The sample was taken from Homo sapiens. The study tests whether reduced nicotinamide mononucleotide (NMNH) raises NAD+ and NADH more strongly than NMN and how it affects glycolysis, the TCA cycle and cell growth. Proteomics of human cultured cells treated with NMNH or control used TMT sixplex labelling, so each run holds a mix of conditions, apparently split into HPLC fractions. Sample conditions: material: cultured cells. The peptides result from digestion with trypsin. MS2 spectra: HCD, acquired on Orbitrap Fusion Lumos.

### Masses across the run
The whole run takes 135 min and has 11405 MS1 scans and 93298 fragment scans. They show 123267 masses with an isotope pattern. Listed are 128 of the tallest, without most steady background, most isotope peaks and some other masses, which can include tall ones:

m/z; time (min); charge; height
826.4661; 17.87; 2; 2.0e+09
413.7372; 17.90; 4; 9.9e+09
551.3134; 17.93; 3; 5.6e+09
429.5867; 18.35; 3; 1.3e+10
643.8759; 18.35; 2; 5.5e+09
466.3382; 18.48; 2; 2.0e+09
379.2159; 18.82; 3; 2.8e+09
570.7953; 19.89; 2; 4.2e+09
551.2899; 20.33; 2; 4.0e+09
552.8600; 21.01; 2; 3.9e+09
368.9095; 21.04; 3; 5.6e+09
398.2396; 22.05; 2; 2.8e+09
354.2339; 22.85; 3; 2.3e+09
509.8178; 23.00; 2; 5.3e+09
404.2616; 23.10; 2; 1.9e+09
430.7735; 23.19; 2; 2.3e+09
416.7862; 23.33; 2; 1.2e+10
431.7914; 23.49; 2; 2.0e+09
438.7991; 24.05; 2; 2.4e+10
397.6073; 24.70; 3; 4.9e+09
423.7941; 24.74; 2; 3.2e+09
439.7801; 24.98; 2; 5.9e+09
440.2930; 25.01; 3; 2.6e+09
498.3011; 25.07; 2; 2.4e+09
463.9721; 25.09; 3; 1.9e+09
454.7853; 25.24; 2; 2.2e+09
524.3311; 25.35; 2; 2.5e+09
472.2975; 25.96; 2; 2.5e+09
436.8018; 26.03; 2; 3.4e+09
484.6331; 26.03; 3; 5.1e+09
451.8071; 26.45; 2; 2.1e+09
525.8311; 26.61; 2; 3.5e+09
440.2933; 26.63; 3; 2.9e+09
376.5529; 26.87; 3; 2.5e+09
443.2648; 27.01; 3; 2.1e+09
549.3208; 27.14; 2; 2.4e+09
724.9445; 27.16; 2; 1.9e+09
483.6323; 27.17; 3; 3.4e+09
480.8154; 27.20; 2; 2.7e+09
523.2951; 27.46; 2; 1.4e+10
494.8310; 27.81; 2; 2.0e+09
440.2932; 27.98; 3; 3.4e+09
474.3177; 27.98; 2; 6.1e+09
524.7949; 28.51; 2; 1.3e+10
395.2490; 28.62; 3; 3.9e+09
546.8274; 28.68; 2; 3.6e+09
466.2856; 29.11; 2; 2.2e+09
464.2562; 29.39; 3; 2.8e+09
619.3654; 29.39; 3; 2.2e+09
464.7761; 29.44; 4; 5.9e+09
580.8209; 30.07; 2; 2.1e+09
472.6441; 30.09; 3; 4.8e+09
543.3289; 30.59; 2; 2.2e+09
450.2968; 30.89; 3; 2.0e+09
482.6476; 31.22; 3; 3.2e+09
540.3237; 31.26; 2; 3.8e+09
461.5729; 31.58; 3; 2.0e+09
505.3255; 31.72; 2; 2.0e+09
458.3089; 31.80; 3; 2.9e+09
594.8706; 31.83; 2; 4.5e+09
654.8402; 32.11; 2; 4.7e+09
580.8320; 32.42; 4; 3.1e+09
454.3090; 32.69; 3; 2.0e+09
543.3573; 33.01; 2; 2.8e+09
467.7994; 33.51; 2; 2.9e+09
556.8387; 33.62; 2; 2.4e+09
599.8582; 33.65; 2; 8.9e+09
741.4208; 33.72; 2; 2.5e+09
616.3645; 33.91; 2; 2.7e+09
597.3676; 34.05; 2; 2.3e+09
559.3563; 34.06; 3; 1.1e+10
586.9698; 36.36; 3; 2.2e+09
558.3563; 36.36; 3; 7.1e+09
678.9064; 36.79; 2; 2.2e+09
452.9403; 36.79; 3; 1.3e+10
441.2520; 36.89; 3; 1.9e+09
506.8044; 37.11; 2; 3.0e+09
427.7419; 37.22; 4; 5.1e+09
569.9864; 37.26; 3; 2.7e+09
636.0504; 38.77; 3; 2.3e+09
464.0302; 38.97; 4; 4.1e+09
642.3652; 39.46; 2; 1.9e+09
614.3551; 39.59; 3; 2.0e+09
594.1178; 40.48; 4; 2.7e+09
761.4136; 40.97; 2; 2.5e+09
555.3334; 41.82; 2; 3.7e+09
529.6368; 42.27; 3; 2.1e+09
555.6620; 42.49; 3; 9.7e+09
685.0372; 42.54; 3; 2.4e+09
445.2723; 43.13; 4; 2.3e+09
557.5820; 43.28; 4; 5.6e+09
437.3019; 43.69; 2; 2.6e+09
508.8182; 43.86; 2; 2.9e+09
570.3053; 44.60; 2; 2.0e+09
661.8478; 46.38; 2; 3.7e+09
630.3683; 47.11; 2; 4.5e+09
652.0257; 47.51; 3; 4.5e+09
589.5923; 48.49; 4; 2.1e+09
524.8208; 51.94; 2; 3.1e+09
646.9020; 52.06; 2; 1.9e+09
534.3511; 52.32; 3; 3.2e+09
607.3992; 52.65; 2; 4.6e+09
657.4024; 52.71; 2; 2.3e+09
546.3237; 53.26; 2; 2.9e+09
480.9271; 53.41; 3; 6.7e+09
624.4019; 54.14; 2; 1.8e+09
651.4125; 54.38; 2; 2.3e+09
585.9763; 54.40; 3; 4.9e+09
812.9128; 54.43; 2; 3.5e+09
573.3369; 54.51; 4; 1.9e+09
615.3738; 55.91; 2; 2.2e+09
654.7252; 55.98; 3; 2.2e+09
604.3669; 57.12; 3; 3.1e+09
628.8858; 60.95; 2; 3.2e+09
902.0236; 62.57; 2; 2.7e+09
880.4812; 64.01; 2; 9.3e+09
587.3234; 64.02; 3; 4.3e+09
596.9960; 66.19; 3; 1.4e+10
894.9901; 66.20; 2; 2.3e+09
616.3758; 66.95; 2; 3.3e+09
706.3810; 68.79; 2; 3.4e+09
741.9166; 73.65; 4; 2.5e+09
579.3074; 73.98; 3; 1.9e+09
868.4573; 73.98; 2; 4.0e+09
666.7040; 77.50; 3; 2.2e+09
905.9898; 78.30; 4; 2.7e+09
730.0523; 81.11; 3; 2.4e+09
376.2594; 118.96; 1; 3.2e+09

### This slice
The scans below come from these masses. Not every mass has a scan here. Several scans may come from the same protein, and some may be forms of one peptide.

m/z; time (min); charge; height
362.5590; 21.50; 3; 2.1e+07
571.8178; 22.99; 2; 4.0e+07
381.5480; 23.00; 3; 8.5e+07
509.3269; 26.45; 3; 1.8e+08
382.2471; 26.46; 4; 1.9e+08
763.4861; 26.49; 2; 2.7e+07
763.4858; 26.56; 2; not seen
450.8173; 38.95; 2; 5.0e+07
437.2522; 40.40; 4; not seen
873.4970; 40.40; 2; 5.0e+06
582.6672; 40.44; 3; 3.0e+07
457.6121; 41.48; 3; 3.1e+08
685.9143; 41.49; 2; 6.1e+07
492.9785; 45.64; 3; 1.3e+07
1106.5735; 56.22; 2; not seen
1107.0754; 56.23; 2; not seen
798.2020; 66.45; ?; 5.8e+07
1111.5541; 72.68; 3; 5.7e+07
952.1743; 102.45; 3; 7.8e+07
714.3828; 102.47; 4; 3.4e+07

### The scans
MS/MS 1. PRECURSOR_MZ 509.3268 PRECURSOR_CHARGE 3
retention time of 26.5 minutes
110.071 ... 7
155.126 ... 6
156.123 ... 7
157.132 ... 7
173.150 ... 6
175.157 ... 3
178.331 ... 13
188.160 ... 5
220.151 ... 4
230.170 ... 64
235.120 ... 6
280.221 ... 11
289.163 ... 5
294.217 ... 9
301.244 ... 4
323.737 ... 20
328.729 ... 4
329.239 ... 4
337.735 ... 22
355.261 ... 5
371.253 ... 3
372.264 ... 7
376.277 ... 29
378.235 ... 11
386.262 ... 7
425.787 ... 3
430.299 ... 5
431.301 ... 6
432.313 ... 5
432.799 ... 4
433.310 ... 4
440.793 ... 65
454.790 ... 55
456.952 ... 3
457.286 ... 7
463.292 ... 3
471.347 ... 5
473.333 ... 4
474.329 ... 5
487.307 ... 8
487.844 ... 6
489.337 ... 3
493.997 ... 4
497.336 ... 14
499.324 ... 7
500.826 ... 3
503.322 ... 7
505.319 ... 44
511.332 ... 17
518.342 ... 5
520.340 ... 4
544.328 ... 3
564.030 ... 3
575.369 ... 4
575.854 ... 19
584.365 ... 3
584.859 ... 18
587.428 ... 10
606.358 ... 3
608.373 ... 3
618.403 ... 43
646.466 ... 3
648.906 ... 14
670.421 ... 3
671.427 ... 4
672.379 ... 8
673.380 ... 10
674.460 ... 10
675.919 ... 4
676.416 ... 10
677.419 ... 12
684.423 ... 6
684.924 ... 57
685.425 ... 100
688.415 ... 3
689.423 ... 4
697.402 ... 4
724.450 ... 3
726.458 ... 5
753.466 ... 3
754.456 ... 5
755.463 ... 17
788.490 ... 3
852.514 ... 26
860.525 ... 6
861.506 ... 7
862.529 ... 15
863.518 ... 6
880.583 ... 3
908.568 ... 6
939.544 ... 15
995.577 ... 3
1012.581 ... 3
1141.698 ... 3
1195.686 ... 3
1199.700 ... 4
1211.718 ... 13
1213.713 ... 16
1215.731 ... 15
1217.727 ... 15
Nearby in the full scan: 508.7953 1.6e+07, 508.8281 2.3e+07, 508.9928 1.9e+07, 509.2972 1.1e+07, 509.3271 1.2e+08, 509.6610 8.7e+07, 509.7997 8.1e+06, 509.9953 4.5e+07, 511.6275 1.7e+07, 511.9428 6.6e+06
Assigned peaks: y1 at 376.277, y2 at 505.319, y3 at 618.403, y4 at 755.463, y4(2+) at 378.235, y5 at 852.514, y6 at 939.544, b1 at 587.428, b1(2+) at 294.217, b2 at 674.460, b2(2+) at 337.735, b3(2+) at 386.262, b4 at 908.568, b4(2+) at 454.790, b5(2+) at 511.332, b6(2+) at 575.854, y2-H2O at 487.307, b2-H2O(2+) at 328.729, a2 at 646.466, a4 at 880.583, precursor-H2O(3+) at 503.322, imm(H) at 110.071, tag ion at 230.170
Proposed peptides:
#1 (+229.16)-K(+229.16)SPHLEK(+229.16) (0.99)

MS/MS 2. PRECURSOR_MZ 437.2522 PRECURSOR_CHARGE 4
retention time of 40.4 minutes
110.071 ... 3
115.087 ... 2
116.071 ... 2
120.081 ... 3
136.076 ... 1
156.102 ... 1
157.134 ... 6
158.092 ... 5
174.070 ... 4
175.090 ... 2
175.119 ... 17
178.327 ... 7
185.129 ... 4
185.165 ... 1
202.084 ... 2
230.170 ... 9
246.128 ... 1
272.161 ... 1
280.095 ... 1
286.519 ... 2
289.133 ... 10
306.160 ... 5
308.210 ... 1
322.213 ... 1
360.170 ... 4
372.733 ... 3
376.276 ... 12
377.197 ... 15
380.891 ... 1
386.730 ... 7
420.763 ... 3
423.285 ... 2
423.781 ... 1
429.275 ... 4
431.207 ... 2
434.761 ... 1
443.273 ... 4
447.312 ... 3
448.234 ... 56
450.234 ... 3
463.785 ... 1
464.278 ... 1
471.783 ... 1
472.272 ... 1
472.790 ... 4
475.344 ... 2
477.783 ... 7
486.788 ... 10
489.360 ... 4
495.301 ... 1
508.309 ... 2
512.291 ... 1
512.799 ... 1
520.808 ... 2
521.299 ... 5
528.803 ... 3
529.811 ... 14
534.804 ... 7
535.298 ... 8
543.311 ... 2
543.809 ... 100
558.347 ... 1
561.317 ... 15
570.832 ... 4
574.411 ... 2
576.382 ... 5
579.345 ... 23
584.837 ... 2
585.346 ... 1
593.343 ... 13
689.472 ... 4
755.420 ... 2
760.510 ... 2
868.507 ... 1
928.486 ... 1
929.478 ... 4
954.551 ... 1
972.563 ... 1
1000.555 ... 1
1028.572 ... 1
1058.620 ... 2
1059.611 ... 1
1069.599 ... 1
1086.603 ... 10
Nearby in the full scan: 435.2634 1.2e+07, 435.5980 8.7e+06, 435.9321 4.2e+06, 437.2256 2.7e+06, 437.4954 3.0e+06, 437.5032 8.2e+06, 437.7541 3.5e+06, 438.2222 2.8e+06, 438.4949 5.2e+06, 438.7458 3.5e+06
Assigned peaks: y1 at 175.119, y2 at 306.160, y3 at 377.197, y4 at 448.234, y5 at 561.317, b4(2+) at 386.730, b5(2+) at 443.273, b6 at 972.563, b6(2+) at 486.788, b7 at 1086.603, b7(2+) at 543.809, b8(2+) at 593.343, y1-NH3 at 158.092, y2-NH3 at 289.133, y3-NH3 at 360.170, y4-NH3 at 431.207, b4-NH3 at 755.420, b5-NH3 at 868.507, b5-NH3(2+) at 434.761, b6-H2O at 954.551, b6-H2O(2+) at 477.783, b7-H2O(2+) at 534.804, b7-NH3(2+) at 535.298, a7 at 1058.620, int(LA-CO) at 157.134, int(LA) at 185.129, int(SN) at 202.084, tag ion at 230.170
Proposed peptides:
#1 (+229.16)-KREELSNVLAAMR (0.65)
#2 K(+229.16)REELSNVLAAMR (0.30)
Positional isomers that this scan does not fully resolve.

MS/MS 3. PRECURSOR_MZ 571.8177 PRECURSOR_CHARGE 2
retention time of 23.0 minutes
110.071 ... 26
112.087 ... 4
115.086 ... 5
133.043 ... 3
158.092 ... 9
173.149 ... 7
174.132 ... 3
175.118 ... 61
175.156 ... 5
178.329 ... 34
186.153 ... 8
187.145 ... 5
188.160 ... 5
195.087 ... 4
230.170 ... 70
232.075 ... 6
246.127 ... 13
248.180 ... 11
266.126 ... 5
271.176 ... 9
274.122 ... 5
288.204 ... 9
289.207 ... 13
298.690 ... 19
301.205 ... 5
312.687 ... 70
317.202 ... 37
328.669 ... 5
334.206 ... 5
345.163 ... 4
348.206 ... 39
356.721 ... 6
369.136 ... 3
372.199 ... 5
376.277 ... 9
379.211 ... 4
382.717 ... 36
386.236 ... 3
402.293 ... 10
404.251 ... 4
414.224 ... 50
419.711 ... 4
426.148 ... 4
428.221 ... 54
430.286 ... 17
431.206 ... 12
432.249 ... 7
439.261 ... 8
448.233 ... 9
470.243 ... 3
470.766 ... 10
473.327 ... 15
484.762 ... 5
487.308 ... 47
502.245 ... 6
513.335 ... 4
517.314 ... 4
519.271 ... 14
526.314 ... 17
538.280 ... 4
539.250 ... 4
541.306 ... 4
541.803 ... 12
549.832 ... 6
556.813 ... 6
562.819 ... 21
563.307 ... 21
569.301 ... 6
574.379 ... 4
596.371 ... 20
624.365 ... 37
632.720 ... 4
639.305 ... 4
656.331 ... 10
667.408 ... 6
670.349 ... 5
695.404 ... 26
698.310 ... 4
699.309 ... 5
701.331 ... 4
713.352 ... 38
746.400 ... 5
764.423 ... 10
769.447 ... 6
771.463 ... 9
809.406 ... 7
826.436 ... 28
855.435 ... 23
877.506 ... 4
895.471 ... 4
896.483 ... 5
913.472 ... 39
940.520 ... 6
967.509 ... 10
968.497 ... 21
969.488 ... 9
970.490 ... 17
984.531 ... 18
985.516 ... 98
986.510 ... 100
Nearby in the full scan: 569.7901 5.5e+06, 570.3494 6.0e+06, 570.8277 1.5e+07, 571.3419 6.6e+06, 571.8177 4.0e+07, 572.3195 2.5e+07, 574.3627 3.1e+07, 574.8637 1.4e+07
Assigned peaks: y1 at 175.118, y2 at 288.204, y3 at 448.233, y4 at 519.271, y5 at 656.331, y5(2+) at 328.669, y6 at 713.352, y7 at 826.436, b1 at 317.202, b2 at 430.286, b3 at 487.308, b4 at 624.365, b4(2+) at 312.687, b5 at 695.404, b5(2+) at 348.206, b6 at 855.435, b6(2+) at 428.221, b7(2+) at 484.762, y1-NH3 at 158.092, y2-NH3 at 271.176, y3-NH3 at 431.206, y4-NH3 at 502.245, y5-NH3 at 639.305, y7-NH3 at 809.406, a1 at 289.207, a2 at 402.293, a4 at 596.371, a5 at 667.408, precursor-H2O(2+) at 562.819, precursor-NH3(2+) at 563.307, int(GH) at 195.087, int(AC(+57.02)) at 232.075, int(C(+57.02)I-CO) at 246.127, int(GHA) at 266.126, int(C(+57.02)I) at 274.122, int(HAC(+57.02)) at 369.136, int(LGHA) at 379.211, imm(H) at 110.071, imm(R-NH3) at 112.087, imm(C(cam)) at 133.043, tag ion at 230.170
Proposed peptides:
#1 (+229.16)-SLGHAC(+57.02)IR (0.99)

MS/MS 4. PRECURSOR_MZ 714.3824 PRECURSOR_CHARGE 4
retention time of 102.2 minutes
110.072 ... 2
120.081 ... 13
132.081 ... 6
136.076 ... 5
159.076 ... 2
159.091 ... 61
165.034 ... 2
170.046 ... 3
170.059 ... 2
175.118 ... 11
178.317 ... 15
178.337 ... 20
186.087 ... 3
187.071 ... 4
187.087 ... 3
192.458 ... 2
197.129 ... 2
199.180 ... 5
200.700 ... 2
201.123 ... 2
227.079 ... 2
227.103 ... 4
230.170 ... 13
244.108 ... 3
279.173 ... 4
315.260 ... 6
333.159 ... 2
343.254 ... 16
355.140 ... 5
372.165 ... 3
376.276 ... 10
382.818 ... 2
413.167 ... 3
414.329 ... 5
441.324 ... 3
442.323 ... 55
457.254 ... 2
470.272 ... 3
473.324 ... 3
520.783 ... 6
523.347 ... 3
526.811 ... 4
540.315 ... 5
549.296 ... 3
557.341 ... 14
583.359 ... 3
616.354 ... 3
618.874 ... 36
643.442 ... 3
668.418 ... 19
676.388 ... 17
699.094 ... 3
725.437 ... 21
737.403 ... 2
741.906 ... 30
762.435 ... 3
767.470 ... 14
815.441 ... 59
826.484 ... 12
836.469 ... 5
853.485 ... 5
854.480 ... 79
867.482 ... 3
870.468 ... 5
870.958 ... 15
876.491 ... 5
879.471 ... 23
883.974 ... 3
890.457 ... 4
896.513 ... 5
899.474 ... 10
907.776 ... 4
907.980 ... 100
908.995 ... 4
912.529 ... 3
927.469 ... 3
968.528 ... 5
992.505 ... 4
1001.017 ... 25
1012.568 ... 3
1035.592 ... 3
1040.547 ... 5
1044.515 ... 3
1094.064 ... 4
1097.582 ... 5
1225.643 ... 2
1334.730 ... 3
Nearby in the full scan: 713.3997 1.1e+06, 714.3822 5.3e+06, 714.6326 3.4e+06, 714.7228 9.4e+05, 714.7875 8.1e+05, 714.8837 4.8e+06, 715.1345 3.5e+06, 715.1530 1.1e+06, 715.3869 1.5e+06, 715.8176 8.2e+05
Assigned peaks: y1 at 175.118, y5 at 557.341, y5(2+) at 279.173, y7 at 767.470, y8 at 896.513, y9(2+) at 526.811, y10(2+) at 583.359, y11(2+) at 618.874, y12(2+) at 676.388, y13(2+) at 741.906, y14(2+) at 815.441, y15(2+) at 879.471, y16(2+) at 907.980, y17(2+) at 1001.017, y19(2+) at 1094.064, b1 at 343.254, b2 at 442.323, b4 at 668.418, b5 at 725.437, b6 at 854.480, b7 at 1040.547, b8 at 1097.582, b9 at 1225.643, b16(2+) at 1044.515, y5-NH3 at 540.315, y9-NH3 at 1035.592, y12-NH3 at 1334.730, y15-H2O(2+) at 870.468, y15-NH3(2+) at 870.958, y16-NH3(2+) at 899.474, y17-NH3(2+) at 992.505, b6-H2O at 836.469, a1 at 315.260, a2 at 414.329, a6 at 826.484, a7 at 1012.568, int(EG-CO) at 159.076, int(GQ) at 186.087, int(EG) at 187.071, int(VP) at 197.129, int(PE) at 227.103, int(WG) at 244.108, int(WGQ) at 372.165, int(PEGE) at 413.167, int(ALRE) at 470.272, imm(F) at 120.081, imm(W) at 159.091, tag ion at 230.170
Proposed peptides:
#1 (+229.16)-IVPEGEWGQFMDALREPLPATLR (0.99)

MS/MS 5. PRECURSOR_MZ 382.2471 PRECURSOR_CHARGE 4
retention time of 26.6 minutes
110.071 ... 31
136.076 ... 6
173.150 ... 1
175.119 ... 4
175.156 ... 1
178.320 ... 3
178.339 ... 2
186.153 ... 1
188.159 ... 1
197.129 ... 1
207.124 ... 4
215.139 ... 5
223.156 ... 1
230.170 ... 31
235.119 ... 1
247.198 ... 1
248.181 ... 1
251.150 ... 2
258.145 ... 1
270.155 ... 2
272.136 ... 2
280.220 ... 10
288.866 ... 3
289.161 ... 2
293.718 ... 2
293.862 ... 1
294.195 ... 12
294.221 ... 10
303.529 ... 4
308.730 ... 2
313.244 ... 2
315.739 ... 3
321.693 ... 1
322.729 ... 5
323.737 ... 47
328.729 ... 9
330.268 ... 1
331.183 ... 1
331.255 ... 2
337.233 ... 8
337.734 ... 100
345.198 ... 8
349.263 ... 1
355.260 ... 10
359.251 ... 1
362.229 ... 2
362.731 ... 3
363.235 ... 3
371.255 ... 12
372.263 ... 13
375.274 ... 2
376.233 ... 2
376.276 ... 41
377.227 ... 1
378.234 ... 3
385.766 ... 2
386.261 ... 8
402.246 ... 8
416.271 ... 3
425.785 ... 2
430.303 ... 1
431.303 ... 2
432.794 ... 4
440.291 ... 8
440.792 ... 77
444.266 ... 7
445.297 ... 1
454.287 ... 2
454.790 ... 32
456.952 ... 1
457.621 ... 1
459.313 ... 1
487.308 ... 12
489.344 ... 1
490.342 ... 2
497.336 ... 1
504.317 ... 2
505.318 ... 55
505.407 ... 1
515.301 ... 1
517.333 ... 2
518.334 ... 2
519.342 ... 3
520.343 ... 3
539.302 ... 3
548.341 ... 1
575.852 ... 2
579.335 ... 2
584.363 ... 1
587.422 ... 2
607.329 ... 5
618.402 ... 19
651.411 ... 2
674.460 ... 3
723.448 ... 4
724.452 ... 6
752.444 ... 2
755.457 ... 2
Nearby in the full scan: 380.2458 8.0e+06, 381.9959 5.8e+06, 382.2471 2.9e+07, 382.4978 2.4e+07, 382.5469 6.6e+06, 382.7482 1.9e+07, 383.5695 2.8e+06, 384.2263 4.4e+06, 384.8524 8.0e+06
Same neutral mass as scan 1, at another charge and at about the same time. Recurring here: scan 1's b3(2+), b4(2+), b6(2+), y1, y2, y3, y4 and y4(2+).
Assigned peaks: y1 at 376.276, y2 at 505.318, y3 at 618.402, y4 at 755.457, y4(2+) at 378.234, b1(2+) at 294.221, b2 at 674.460, b2(2+) at 337.734, b3(2+) at 386.261, b4(2+) at 454.790, b4(3+) at 303.529, b6(2+) at 575.852, y1-NH3 at 359.251, y2-H2O at 487.308, b2-H2O(2+) at 328.729, int(PH-CO) at 207.124, int(HL-CO) at 223.156, int(PH) at 235.119, int(HL) at 251.150, imm(H) at 110.071, tag ion at 230.170
Proposed peptides:
#1 (+229.16)-K(+229.16)SPHLEK(+229.16) (0.99)

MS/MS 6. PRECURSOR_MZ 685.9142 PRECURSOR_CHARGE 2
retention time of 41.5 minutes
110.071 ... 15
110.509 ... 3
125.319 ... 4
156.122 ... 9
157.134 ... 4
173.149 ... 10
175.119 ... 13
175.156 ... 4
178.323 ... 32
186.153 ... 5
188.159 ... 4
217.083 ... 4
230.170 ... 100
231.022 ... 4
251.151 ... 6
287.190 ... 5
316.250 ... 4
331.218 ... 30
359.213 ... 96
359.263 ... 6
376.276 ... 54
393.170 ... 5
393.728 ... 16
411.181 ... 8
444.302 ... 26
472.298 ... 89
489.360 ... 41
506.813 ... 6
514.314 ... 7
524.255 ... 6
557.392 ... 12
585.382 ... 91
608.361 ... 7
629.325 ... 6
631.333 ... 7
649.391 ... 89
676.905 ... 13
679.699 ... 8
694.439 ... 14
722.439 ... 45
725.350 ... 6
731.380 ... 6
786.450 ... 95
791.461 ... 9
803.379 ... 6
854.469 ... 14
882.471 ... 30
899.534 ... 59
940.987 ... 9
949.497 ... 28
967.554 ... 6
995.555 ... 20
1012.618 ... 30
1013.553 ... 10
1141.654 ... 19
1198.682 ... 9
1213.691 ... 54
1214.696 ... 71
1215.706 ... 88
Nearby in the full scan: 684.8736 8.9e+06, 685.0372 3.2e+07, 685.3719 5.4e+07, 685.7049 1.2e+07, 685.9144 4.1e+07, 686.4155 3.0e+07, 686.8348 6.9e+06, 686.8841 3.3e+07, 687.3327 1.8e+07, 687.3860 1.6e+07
Assigned peaks: y1 at 376.276, y2 at 489.360, y3 at 649.391, y4 at 786.450, y4(2+) at 393.728, y5 at 899.534, y6 at 1012.618, y6(2+) at 506.813, b1 at 359.213, b2 at 472.298, b3 at 585.382, b4 at 722.439, b5 at 882.471, b6 at 995.555, a1 at 331.218, a2 at 444.302, a3 at 557.392, a6 at 967.554, precursor-H2O(2+) at 676.905, int(LH) at 251.151, int(LHC(+57.02)) at 411.181, imm(H) at 110.071, tag ion at 230.170
Proposed peptides:
#1 (+229.16)-EILHC(+57.02)LK(+229.16) (0.99)

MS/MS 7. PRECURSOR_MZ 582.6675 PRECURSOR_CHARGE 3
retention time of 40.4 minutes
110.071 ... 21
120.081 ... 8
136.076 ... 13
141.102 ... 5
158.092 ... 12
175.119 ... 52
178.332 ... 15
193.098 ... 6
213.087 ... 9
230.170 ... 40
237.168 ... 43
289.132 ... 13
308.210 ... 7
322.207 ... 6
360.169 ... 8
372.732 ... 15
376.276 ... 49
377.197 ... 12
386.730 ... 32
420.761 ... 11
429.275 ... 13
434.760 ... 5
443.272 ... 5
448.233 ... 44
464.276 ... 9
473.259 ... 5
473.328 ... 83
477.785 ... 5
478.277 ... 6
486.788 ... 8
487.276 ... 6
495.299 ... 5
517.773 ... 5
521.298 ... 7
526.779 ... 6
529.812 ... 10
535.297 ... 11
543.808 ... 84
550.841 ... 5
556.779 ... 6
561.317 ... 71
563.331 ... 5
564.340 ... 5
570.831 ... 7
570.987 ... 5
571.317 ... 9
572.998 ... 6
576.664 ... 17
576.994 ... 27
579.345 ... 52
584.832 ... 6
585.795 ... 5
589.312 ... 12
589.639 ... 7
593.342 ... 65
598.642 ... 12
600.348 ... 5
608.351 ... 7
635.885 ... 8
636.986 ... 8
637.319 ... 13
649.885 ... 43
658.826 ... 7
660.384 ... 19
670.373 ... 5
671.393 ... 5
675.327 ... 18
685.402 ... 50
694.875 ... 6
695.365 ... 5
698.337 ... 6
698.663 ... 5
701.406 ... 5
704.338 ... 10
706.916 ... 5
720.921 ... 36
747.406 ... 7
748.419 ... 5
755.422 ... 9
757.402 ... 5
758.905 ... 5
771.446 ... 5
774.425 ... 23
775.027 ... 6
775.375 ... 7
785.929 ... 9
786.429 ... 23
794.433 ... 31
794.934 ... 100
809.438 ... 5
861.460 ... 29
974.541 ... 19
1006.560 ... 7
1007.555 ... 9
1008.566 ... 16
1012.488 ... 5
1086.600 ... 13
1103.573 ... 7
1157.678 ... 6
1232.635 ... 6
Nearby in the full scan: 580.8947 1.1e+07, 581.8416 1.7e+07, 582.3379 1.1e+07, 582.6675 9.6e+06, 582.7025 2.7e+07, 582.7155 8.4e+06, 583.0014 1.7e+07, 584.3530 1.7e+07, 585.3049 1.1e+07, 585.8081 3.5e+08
Assigned peaks: y1 at 175.119, y3 at 377.197, y4 at 448.233, y5 at 561.317, y6 at 660.384, y7 at 774.425, y8 at 861.460, y9 at 974.541, y10 at 1103.573, y11 at 1232.635, y12(2+) at 694.875, b3(2+) at 322.207, b4(2+) at 386.730, b5(2+) at 443.272, b6(2+) at 486.788, b7 at 1086.600, b7(2+) at 543.808, b8(2+) at 593.342, b9(2+) at 649.885, b10(2+) at 685.402, b11(2+) at 720.921, y1-NH3 at 158.092, y2-NH3 at 289.132, y3-NH3 at 360.169, y7-NH3 at 757.402, b4-NH3 at 755.422, b5-NH3(2+) at 434.760, b6-H2O(2+) at 477.785, b6-NH3(2+) at 478.277, b7-NH3(2+) at 535.297, b8-NH3(2+) at 584.832, precursor-H2O(3+) at 576.664, precursor-NH3(3+) at 576.994, tag ion at 230.170
Proposed peptides:
#1 (+229.16)-KREELSNVLAAMR (0.95)

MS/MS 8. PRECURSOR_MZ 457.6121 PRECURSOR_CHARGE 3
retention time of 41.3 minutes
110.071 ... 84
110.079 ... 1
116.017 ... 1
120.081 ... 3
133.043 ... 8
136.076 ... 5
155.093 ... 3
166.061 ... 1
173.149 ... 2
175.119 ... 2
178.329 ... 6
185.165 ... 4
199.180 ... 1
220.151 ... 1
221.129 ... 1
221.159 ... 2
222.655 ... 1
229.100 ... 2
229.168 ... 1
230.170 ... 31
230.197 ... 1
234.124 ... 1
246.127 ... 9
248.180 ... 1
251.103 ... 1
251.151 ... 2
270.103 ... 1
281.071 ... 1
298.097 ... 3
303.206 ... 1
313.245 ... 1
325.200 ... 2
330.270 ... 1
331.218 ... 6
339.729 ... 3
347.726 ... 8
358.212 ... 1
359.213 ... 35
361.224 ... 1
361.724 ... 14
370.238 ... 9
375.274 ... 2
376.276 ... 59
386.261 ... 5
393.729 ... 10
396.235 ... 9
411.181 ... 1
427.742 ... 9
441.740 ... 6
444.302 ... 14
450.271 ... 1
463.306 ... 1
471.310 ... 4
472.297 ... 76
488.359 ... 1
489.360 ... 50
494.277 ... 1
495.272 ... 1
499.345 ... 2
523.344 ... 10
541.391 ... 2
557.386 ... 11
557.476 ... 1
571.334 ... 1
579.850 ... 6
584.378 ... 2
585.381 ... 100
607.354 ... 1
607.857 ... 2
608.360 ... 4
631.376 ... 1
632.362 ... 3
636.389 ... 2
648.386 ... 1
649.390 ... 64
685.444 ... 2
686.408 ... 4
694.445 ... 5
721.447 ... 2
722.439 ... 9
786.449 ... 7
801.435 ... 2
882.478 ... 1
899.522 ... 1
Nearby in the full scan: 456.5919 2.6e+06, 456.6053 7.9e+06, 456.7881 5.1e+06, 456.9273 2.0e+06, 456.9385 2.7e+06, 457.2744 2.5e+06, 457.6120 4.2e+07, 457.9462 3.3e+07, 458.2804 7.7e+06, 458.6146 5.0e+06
Same neutral mass as scan 6, at another charge and at about the same time. The peaks in common include scan 6's b3, b4, b5, y1, y2, y3, y4 and y4(2+).
Assigned peaks: y1 at 376.276, y2 at 489.360, y3 at 649.390, y3(2+) at 325.200, y4 at 786.449, y4(2+) at 393.729, y5(2+) at 450.271, b1 at 359.213, b2 at 472.297, b3 at 585.381, b4 at 722.439, b4(2+) at 361.724, b5 at 882.478, b5(2+) at 441.740, y3-NH3 at 632.362, a1 at 331.218, a2 at 444.302, a3 at 557.386, a4 at 694.445, int(LH) at 251.151, int(HC(+57.02)-CO) at 270.103, int(HC(+57.02)) at 298.097, int(LHC(+57.02)) at 411.181, imm(H) at 110.071, imm(C(cam)) at 133.043, tag ion at 230.170
Proposed peptides:
#1 (+229.16)-EILHC(+57.02)LK(+229.16) (0.99)

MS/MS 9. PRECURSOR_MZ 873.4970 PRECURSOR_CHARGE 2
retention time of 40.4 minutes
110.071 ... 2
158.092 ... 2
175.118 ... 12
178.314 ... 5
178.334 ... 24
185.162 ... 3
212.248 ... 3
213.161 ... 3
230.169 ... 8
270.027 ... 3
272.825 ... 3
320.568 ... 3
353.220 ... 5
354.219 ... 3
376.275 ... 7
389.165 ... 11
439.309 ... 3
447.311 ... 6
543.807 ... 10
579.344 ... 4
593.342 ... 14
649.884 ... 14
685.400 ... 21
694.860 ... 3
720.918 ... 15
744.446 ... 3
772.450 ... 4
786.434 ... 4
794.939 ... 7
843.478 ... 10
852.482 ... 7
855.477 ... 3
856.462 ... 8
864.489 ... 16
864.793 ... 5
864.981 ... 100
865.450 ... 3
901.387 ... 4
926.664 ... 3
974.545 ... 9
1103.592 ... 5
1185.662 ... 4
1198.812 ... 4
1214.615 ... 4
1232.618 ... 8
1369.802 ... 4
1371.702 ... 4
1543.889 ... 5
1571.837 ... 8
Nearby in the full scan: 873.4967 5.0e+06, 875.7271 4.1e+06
Same neutral mass as scan 7, at another charge and at about the same time. Recurring here: scan 7's b9(2+), b10(2+), b11(2+), y1, y9, y10, y11 and y12(2+).
Assigned peaks: y1 at 175.118, y9 at 974.545, y10 at 1103.592, y11 at 1232.618, y12(2+) at 694.860, b4 at 772.450, b7(2+) at 543.807, b8 at 1185.662, b8(2+) at 593.342, b9(2+) at 649.884, b10 at 1369.802, b10(2+) at 685.400, b11(2+) at 720.918, b12(2+) at 786.434, y1-NH3 at 158.092, y11-H2O at 1214.615, y12-NH3 at 1371.702, precursor-H2O(2+) at 864.489, precursor-NH3(2+) at 864.981, int(VL-CO) at 185.162, int(VL) at 213.161, tag ion at 230.169
Proposed peptides:
#1 (+229.16)-KREELSNVLAAMR (0.70)
#2 K(+229.16)REELSNVLAAMR (0.30)
Positional isomers that this scan does not fully resolve.

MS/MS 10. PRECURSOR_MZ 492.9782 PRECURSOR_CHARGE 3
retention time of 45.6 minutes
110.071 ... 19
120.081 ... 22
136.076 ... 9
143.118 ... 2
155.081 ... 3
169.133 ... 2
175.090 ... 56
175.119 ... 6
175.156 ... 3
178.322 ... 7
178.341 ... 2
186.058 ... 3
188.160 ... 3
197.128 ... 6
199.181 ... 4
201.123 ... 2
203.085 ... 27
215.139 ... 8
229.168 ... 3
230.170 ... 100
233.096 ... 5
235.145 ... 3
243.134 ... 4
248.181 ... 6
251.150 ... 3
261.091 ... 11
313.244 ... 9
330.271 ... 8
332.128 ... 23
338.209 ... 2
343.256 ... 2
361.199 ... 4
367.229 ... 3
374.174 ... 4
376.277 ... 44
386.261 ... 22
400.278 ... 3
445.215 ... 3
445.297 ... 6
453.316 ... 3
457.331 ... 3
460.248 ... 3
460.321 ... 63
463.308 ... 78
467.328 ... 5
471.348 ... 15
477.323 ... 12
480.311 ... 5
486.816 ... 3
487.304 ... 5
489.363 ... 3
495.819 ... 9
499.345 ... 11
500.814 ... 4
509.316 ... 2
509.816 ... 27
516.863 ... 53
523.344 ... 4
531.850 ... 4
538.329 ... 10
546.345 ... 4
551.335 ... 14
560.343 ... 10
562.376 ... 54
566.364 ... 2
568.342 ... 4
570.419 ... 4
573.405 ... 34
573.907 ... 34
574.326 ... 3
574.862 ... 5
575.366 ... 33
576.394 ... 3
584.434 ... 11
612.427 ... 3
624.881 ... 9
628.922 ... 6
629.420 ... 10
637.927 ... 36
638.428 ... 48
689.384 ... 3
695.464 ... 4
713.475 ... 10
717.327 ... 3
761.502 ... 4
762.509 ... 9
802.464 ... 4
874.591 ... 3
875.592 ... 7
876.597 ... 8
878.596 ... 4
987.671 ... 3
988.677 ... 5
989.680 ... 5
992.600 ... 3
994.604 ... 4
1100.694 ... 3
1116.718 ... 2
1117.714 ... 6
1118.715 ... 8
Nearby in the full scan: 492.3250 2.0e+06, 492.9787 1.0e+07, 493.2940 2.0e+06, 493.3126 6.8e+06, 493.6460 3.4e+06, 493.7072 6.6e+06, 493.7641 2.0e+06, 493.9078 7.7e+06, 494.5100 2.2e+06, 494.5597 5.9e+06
Assigned peaks: y1 at 376.277, y2 at 463.308, y3 at 562.376, y4(2+) at 460.321, y5(2+) at 516.863, y6(2+) at 573.405, y7(2+) at 637.927, b2 at 203.085, b3 at 332.128, b4 at 445.215, b8(2+) at 551.335, y2-H2O at 445.297, y7-H2O(2+) at 628.922, a2 at 175.090, precursor-NH3(3+) at 487.304, int(EL-CO) at 215.139, int(ME-CO) at 233.096, int(EL) at 243.134, int(ME) at 261.091, int(MEL) at 374.174, int(K(+229.16)V) at 457.331, int(LK(+229.16)) at 471.348, int(LK(+229.16)V) at 570.419, int(LLK(+229.16)) at 584.434, int(ELLK(+229.16)) at 713.475, tag ion at 230.170, y6(2+)+i at 573.907, y7(2+)+i at 638.428
Proposed peptides:
#1 AMELLK(+229.16)VSK(+229.16) (0.99)

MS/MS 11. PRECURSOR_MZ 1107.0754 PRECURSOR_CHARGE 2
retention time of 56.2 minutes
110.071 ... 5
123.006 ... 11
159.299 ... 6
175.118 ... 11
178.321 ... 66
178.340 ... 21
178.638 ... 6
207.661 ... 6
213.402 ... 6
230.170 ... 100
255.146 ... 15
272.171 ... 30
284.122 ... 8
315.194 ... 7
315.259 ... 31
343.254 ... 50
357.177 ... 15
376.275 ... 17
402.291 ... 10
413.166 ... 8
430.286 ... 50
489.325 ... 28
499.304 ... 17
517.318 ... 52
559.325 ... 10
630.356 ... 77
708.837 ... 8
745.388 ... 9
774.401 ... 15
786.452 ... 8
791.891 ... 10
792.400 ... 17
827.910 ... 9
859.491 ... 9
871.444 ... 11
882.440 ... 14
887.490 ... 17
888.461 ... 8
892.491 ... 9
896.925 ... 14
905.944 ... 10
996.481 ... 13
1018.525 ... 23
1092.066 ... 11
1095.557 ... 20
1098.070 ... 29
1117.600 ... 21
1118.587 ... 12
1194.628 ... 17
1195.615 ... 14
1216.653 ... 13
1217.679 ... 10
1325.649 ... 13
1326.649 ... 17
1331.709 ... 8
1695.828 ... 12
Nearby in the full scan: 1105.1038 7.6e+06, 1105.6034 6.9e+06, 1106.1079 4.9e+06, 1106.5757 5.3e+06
Assigned peaks: y1 at 175.118, y2 at 272.171, y5 at 559.325, y6 at 630.356, y7 at 745.388, y8 at 882.440, y9 at 996.481, y10 at 1095.557, y11 at 1194.628, y12 at 1325.649, y15 at 1695.828, b1 at 343.254, b2 at 430.286, b3 at 517.318, b5 at 774.401, b6 at 887.490, b7 at 1018.525, b8 at 1117.600, b9 at 1216.653, b12(2+) at 791.891, y2-NH3 at 255.146, b3-H2O at 499.304, b15-NH3(2+) at 905.944, a1 at 315.259, a2 at 402.291, a3 at 489.325, a6 at 859.491, precursor-NH3(2+) at 1098.070, imm(H) at 110.071, tag ion at 230.170, b12(2+)+i at 792.400, y12+i at 1326.649
Proposed peptides:
#1 (+229.16)-LSSPC(+57.02)IMVVNHDASSIPR picked at isotope +1 (0.99)

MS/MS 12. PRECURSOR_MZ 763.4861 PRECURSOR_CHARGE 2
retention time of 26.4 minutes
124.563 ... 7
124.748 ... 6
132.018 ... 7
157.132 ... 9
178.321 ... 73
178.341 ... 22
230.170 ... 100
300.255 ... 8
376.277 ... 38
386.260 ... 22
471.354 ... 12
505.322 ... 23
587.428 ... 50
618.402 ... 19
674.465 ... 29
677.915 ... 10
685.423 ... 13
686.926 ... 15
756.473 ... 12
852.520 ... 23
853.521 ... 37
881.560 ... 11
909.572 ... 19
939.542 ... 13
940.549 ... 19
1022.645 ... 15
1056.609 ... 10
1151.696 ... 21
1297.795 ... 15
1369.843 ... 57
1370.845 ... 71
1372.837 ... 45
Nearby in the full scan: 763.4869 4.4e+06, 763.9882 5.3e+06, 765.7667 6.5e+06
Same neutral mass as scan 1, at another charge and at about the same time. Recurring here: scan 1's b1, b2, y1, y2, y3, y5 and y6.
Assigned peaks: y1 at 376.277, y2 at 505.322, y3 at 618.402, y5 at 852.520, y6 at 939.542, b1 at 587.428, b2 at 674.465, tag ion at 230.170
Proposed peptides:
#1 (+229.16)-K(+229.16)SPHLEK(+229.16) (0.98)

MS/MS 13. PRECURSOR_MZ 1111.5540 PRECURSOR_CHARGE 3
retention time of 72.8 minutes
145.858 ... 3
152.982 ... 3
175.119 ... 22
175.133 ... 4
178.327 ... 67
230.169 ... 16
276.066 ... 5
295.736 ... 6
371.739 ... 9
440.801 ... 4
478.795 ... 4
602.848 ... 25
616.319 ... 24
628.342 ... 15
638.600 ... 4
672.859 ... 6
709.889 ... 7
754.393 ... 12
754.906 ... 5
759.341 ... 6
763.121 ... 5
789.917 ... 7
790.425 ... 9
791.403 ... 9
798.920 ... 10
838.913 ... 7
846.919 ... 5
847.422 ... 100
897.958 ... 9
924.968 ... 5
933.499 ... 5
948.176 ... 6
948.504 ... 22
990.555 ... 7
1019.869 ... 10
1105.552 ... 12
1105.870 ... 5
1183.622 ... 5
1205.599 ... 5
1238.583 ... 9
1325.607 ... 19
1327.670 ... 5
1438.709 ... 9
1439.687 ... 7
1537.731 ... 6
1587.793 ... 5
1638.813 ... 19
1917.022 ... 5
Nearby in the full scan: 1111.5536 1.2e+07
Assigned peaks: y1 at 175.119, y6 at 628.342, y7 at 791.403, y26(3+) at 1019.869, b2 at 276.066, b6 at 759.341, b8(2+) at 616.319, b9(2+) at 672.859, b10(2+) at 754.393, b11(2+) at 789.917, precursor-H2O(3+) at 1105.552, precursor-NH3(3+) at 1105.870, tag ion at 230.169, b11(2+)+i at 790.425
Proposed peptides:
#1 C(+57.02)DVDIRK(+229.16)DLYANTVLSGGSTM(+15.99)YPGIADR (0.90)

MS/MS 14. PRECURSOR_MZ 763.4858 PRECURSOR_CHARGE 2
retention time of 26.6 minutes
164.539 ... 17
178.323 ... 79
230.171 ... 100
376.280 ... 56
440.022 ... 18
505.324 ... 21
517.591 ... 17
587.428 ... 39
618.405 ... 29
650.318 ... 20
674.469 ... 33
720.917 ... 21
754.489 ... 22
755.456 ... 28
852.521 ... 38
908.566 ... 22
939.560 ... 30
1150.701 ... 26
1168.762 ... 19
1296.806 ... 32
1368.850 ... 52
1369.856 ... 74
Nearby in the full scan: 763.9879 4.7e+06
Same precursor as scan 12 and at about the same time. Shared peaks include scan 12's b1, b2, y1, y2, y3, y5 and y6.
Assigned peaks: y1 at 376.280, y2 at 505.324, y3 at 618.405, y4 at 755.456, y5 at 852.521, y6 at 939.560, b1 at 587.428, b2 at 674.469, b4 at 908.566, b6 at 1150.701, precursor-H2O(2+) at 754.489, tag ion at 230.171
Proposed peptides:
#1 (+229.16)-K(+229.16)SPHLEK(+229.16) (0.99)

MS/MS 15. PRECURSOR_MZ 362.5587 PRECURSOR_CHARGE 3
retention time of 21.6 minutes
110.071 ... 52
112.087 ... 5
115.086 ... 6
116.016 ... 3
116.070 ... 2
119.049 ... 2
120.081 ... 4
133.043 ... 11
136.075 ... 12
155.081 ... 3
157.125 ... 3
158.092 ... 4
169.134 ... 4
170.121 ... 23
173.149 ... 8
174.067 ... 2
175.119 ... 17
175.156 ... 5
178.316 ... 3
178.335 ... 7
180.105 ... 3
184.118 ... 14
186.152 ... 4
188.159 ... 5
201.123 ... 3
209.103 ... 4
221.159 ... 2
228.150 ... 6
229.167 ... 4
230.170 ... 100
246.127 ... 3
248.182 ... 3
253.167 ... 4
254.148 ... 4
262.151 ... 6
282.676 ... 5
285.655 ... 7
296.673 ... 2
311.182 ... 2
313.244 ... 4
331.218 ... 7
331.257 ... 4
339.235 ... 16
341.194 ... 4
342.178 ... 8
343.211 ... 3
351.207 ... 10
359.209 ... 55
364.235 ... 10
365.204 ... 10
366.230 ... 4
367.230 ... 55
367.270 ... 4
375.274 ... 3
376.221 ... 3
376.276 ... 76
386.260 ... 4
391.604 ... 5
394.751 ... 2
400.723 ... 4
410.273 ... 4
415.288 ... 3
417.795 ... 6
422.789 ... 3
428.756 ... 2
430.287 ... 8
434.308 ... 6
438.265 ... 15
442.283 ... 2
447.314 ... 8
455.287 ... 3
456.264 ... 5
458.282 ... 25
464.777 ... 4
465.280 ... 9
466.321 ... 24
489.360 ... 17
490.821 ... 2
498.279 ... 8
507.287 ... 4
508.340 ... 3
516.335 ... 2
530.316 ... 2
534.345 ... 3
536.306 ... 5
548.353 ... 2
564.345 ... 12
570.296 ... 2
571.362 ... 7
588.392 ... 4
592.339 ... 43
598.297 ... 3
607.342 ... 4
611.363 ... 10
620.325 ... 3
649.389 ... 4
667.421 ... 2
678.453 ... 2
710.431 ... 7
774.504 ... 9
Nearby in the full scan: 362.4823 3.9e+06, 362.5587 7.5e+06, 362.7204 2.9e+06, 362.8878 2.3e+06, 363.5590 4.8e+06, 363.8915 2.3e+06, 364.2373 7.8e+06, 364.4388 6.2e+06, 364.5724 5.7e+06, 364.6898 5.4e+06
Assigned peaks: y1 at 175.119, y2 at 262.151, y3(2+) at 180.105, b1 at 359.209, b2 at 458.282, b3 at 571.362, b4(2+) at 364.235, y1-NH3 at 158.092, y3-H2O at 341.194, y3-NH3 at 342.178, y4-NH3 at 498.279, y5-NH3 at 611.363, b4-NH3 at 710.431, a1 at 331.218, a2 at 430.287, imm(R-NH3) at 112.087, tag ion at 230.170
Proposed peptides:
#1 (+229.16)-EVLRPSR (0.99)

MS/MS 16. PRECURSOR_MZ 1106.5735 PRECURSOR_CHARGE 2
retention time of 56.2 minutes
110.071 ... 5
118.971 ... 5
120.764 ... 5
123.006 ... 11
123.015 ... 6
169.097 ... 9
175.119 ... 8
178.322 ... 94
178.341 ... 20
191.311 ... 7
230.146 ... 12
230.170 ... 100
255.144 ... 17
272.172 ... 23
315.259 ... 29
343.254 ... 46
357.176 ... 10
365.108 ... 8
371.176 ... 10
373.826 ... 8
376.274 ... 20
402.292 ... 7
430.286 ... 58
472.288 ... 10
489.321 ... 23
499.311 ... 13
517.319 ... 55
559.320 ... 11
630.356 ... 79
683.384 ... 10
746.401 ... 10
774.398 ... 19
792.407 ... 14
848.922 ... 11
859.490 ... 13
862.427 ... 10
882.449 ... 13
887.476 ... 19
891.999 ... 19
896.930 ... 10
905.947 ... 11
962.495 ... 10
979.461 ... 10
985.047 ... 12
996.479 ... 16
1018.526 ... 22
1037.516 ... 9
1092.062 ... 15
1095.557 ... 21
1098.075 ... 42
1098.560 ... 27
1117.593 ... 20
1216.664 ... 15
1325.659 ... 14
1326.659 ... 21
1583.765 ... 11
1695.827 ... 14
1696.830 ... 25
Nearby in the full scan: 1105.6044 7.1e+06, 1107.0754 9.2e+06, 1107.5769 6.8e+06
Assigned peaks: y1 at 175.119, y2 at 272.172, y4 at 472.288, y5 at 559.320, y6 at 630.356, y8 at 882.449, y9 at 996.479, y10 at 1095.557, y12 at 1325.659, y15 at 1695.827, b1 at 343.254, b2 at 430.286, b3 at 517.319, b5 at 774.398, b7 at 1018.526, b8 at 1117.593, b9 at 1216.664, y2-NH3 at 255.144, y9-NH3 at 979.461, b3-H2O at 499.311, b14-NH3(2+) at 862.427, a1 at 315.259, a2 at 402.292, a3 at 489.321, a5 at 746.401, int(PC(+57.02)I) at 371.176, imm(H) at 110.071, tag ion at 230.170, y12+i at 1326.659, y15+i at 1696.830
Proposed peptides:
#1 (+229.16)-LSSPC(+57.02)IMVVNHDASSIPR (0.99)

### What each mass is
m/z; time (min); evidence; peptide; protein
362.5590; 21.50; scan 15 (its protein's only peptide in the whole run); (+229.16)-EVLRPSR; SLC7A6OS (rests on one peptide)
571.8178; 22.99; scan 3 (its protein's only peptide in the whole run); (+229.16)-SLGHAC(+57.02)IR; ABHD10 (rests on one peptide)
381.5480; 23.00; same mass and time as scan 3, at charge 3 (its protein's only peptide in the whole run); (+229.16)-SLGHAC(+57.02)IR; ABHD10 (rests on one peptide)
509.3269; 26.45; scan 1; (+229.16)-K(+229.16)SPHLEK(+229.16); NSUN2
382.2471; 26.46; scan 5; (+229.16)-K(+229.16)SPHLEK(+229.16); NSUN2
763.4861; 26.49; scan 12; (+229.16)-K(+229.16)SPHLEK(+229.16); NSUN2
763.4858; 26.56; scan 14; (+229.16)-K(+229.16)SPHLEK(+229.16); NSUN2
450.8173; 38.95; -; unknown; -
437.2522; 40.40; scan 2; (+229.16)-KREELSNVLAAMR (site uncertain); RPL36
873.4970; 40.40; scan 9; (+229.16)-KREELSNVLAAMR (site uncertain); RPL36
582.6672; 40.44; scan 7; (+229.16)-KREELSNVLAAMR; RPL36
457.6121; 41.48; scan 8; (+229.16)-EILHC(+57.02)LK(+229.16); NSUN2
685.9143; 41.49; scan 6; (+229.16)-EILHC(+57.02)LK(+229.16); NSUN2
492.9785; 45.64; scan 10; AMELLK(+229.16)VSK(+229.16); RPL36
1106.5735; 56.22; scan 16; (+229.16)-LSSPC(+57.02)IMVVNHDASSIPR; NSUN2
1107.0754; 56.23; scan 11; (+229.16)-LSSPC(+57.02)IMVVNHDASSIPR picked at isotope +1; NSUN2
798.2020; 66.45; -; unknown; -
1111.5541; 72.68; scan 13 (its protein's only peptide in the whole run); C(+57.02)DVDIRK(+229.16)DLYANTVLSGGSTM(+15.99)YPGIADR; ACTBL2 (rests on one peptide)
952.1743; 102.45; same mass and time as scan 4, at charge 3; (+229.16)-IVPEGEWGQFMDALREPLPATLR; NSUN2
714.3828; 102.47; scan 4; (+229.16)-IVPEGEWGQFMDALREPLPATLR; NSUN2

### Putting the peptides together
- Scans 1, 4, 5, 6, 8, 11, 12, 14 and 16: 4 peptides of RNA cytosine C(5)-methyltransferase NSUN2 (NSUN2, Q08J23). These scans cover residues 57-79, 89-95, 138-144 and 231-248 of its 767 residues.
- Scans 2, 7, 9 and 10: 2 peptides of Large ribosomal subunit protein eL36 (RPL36, Q9Y3U8). These scans cover residues 57-65 and 86-98 of its 105 residues.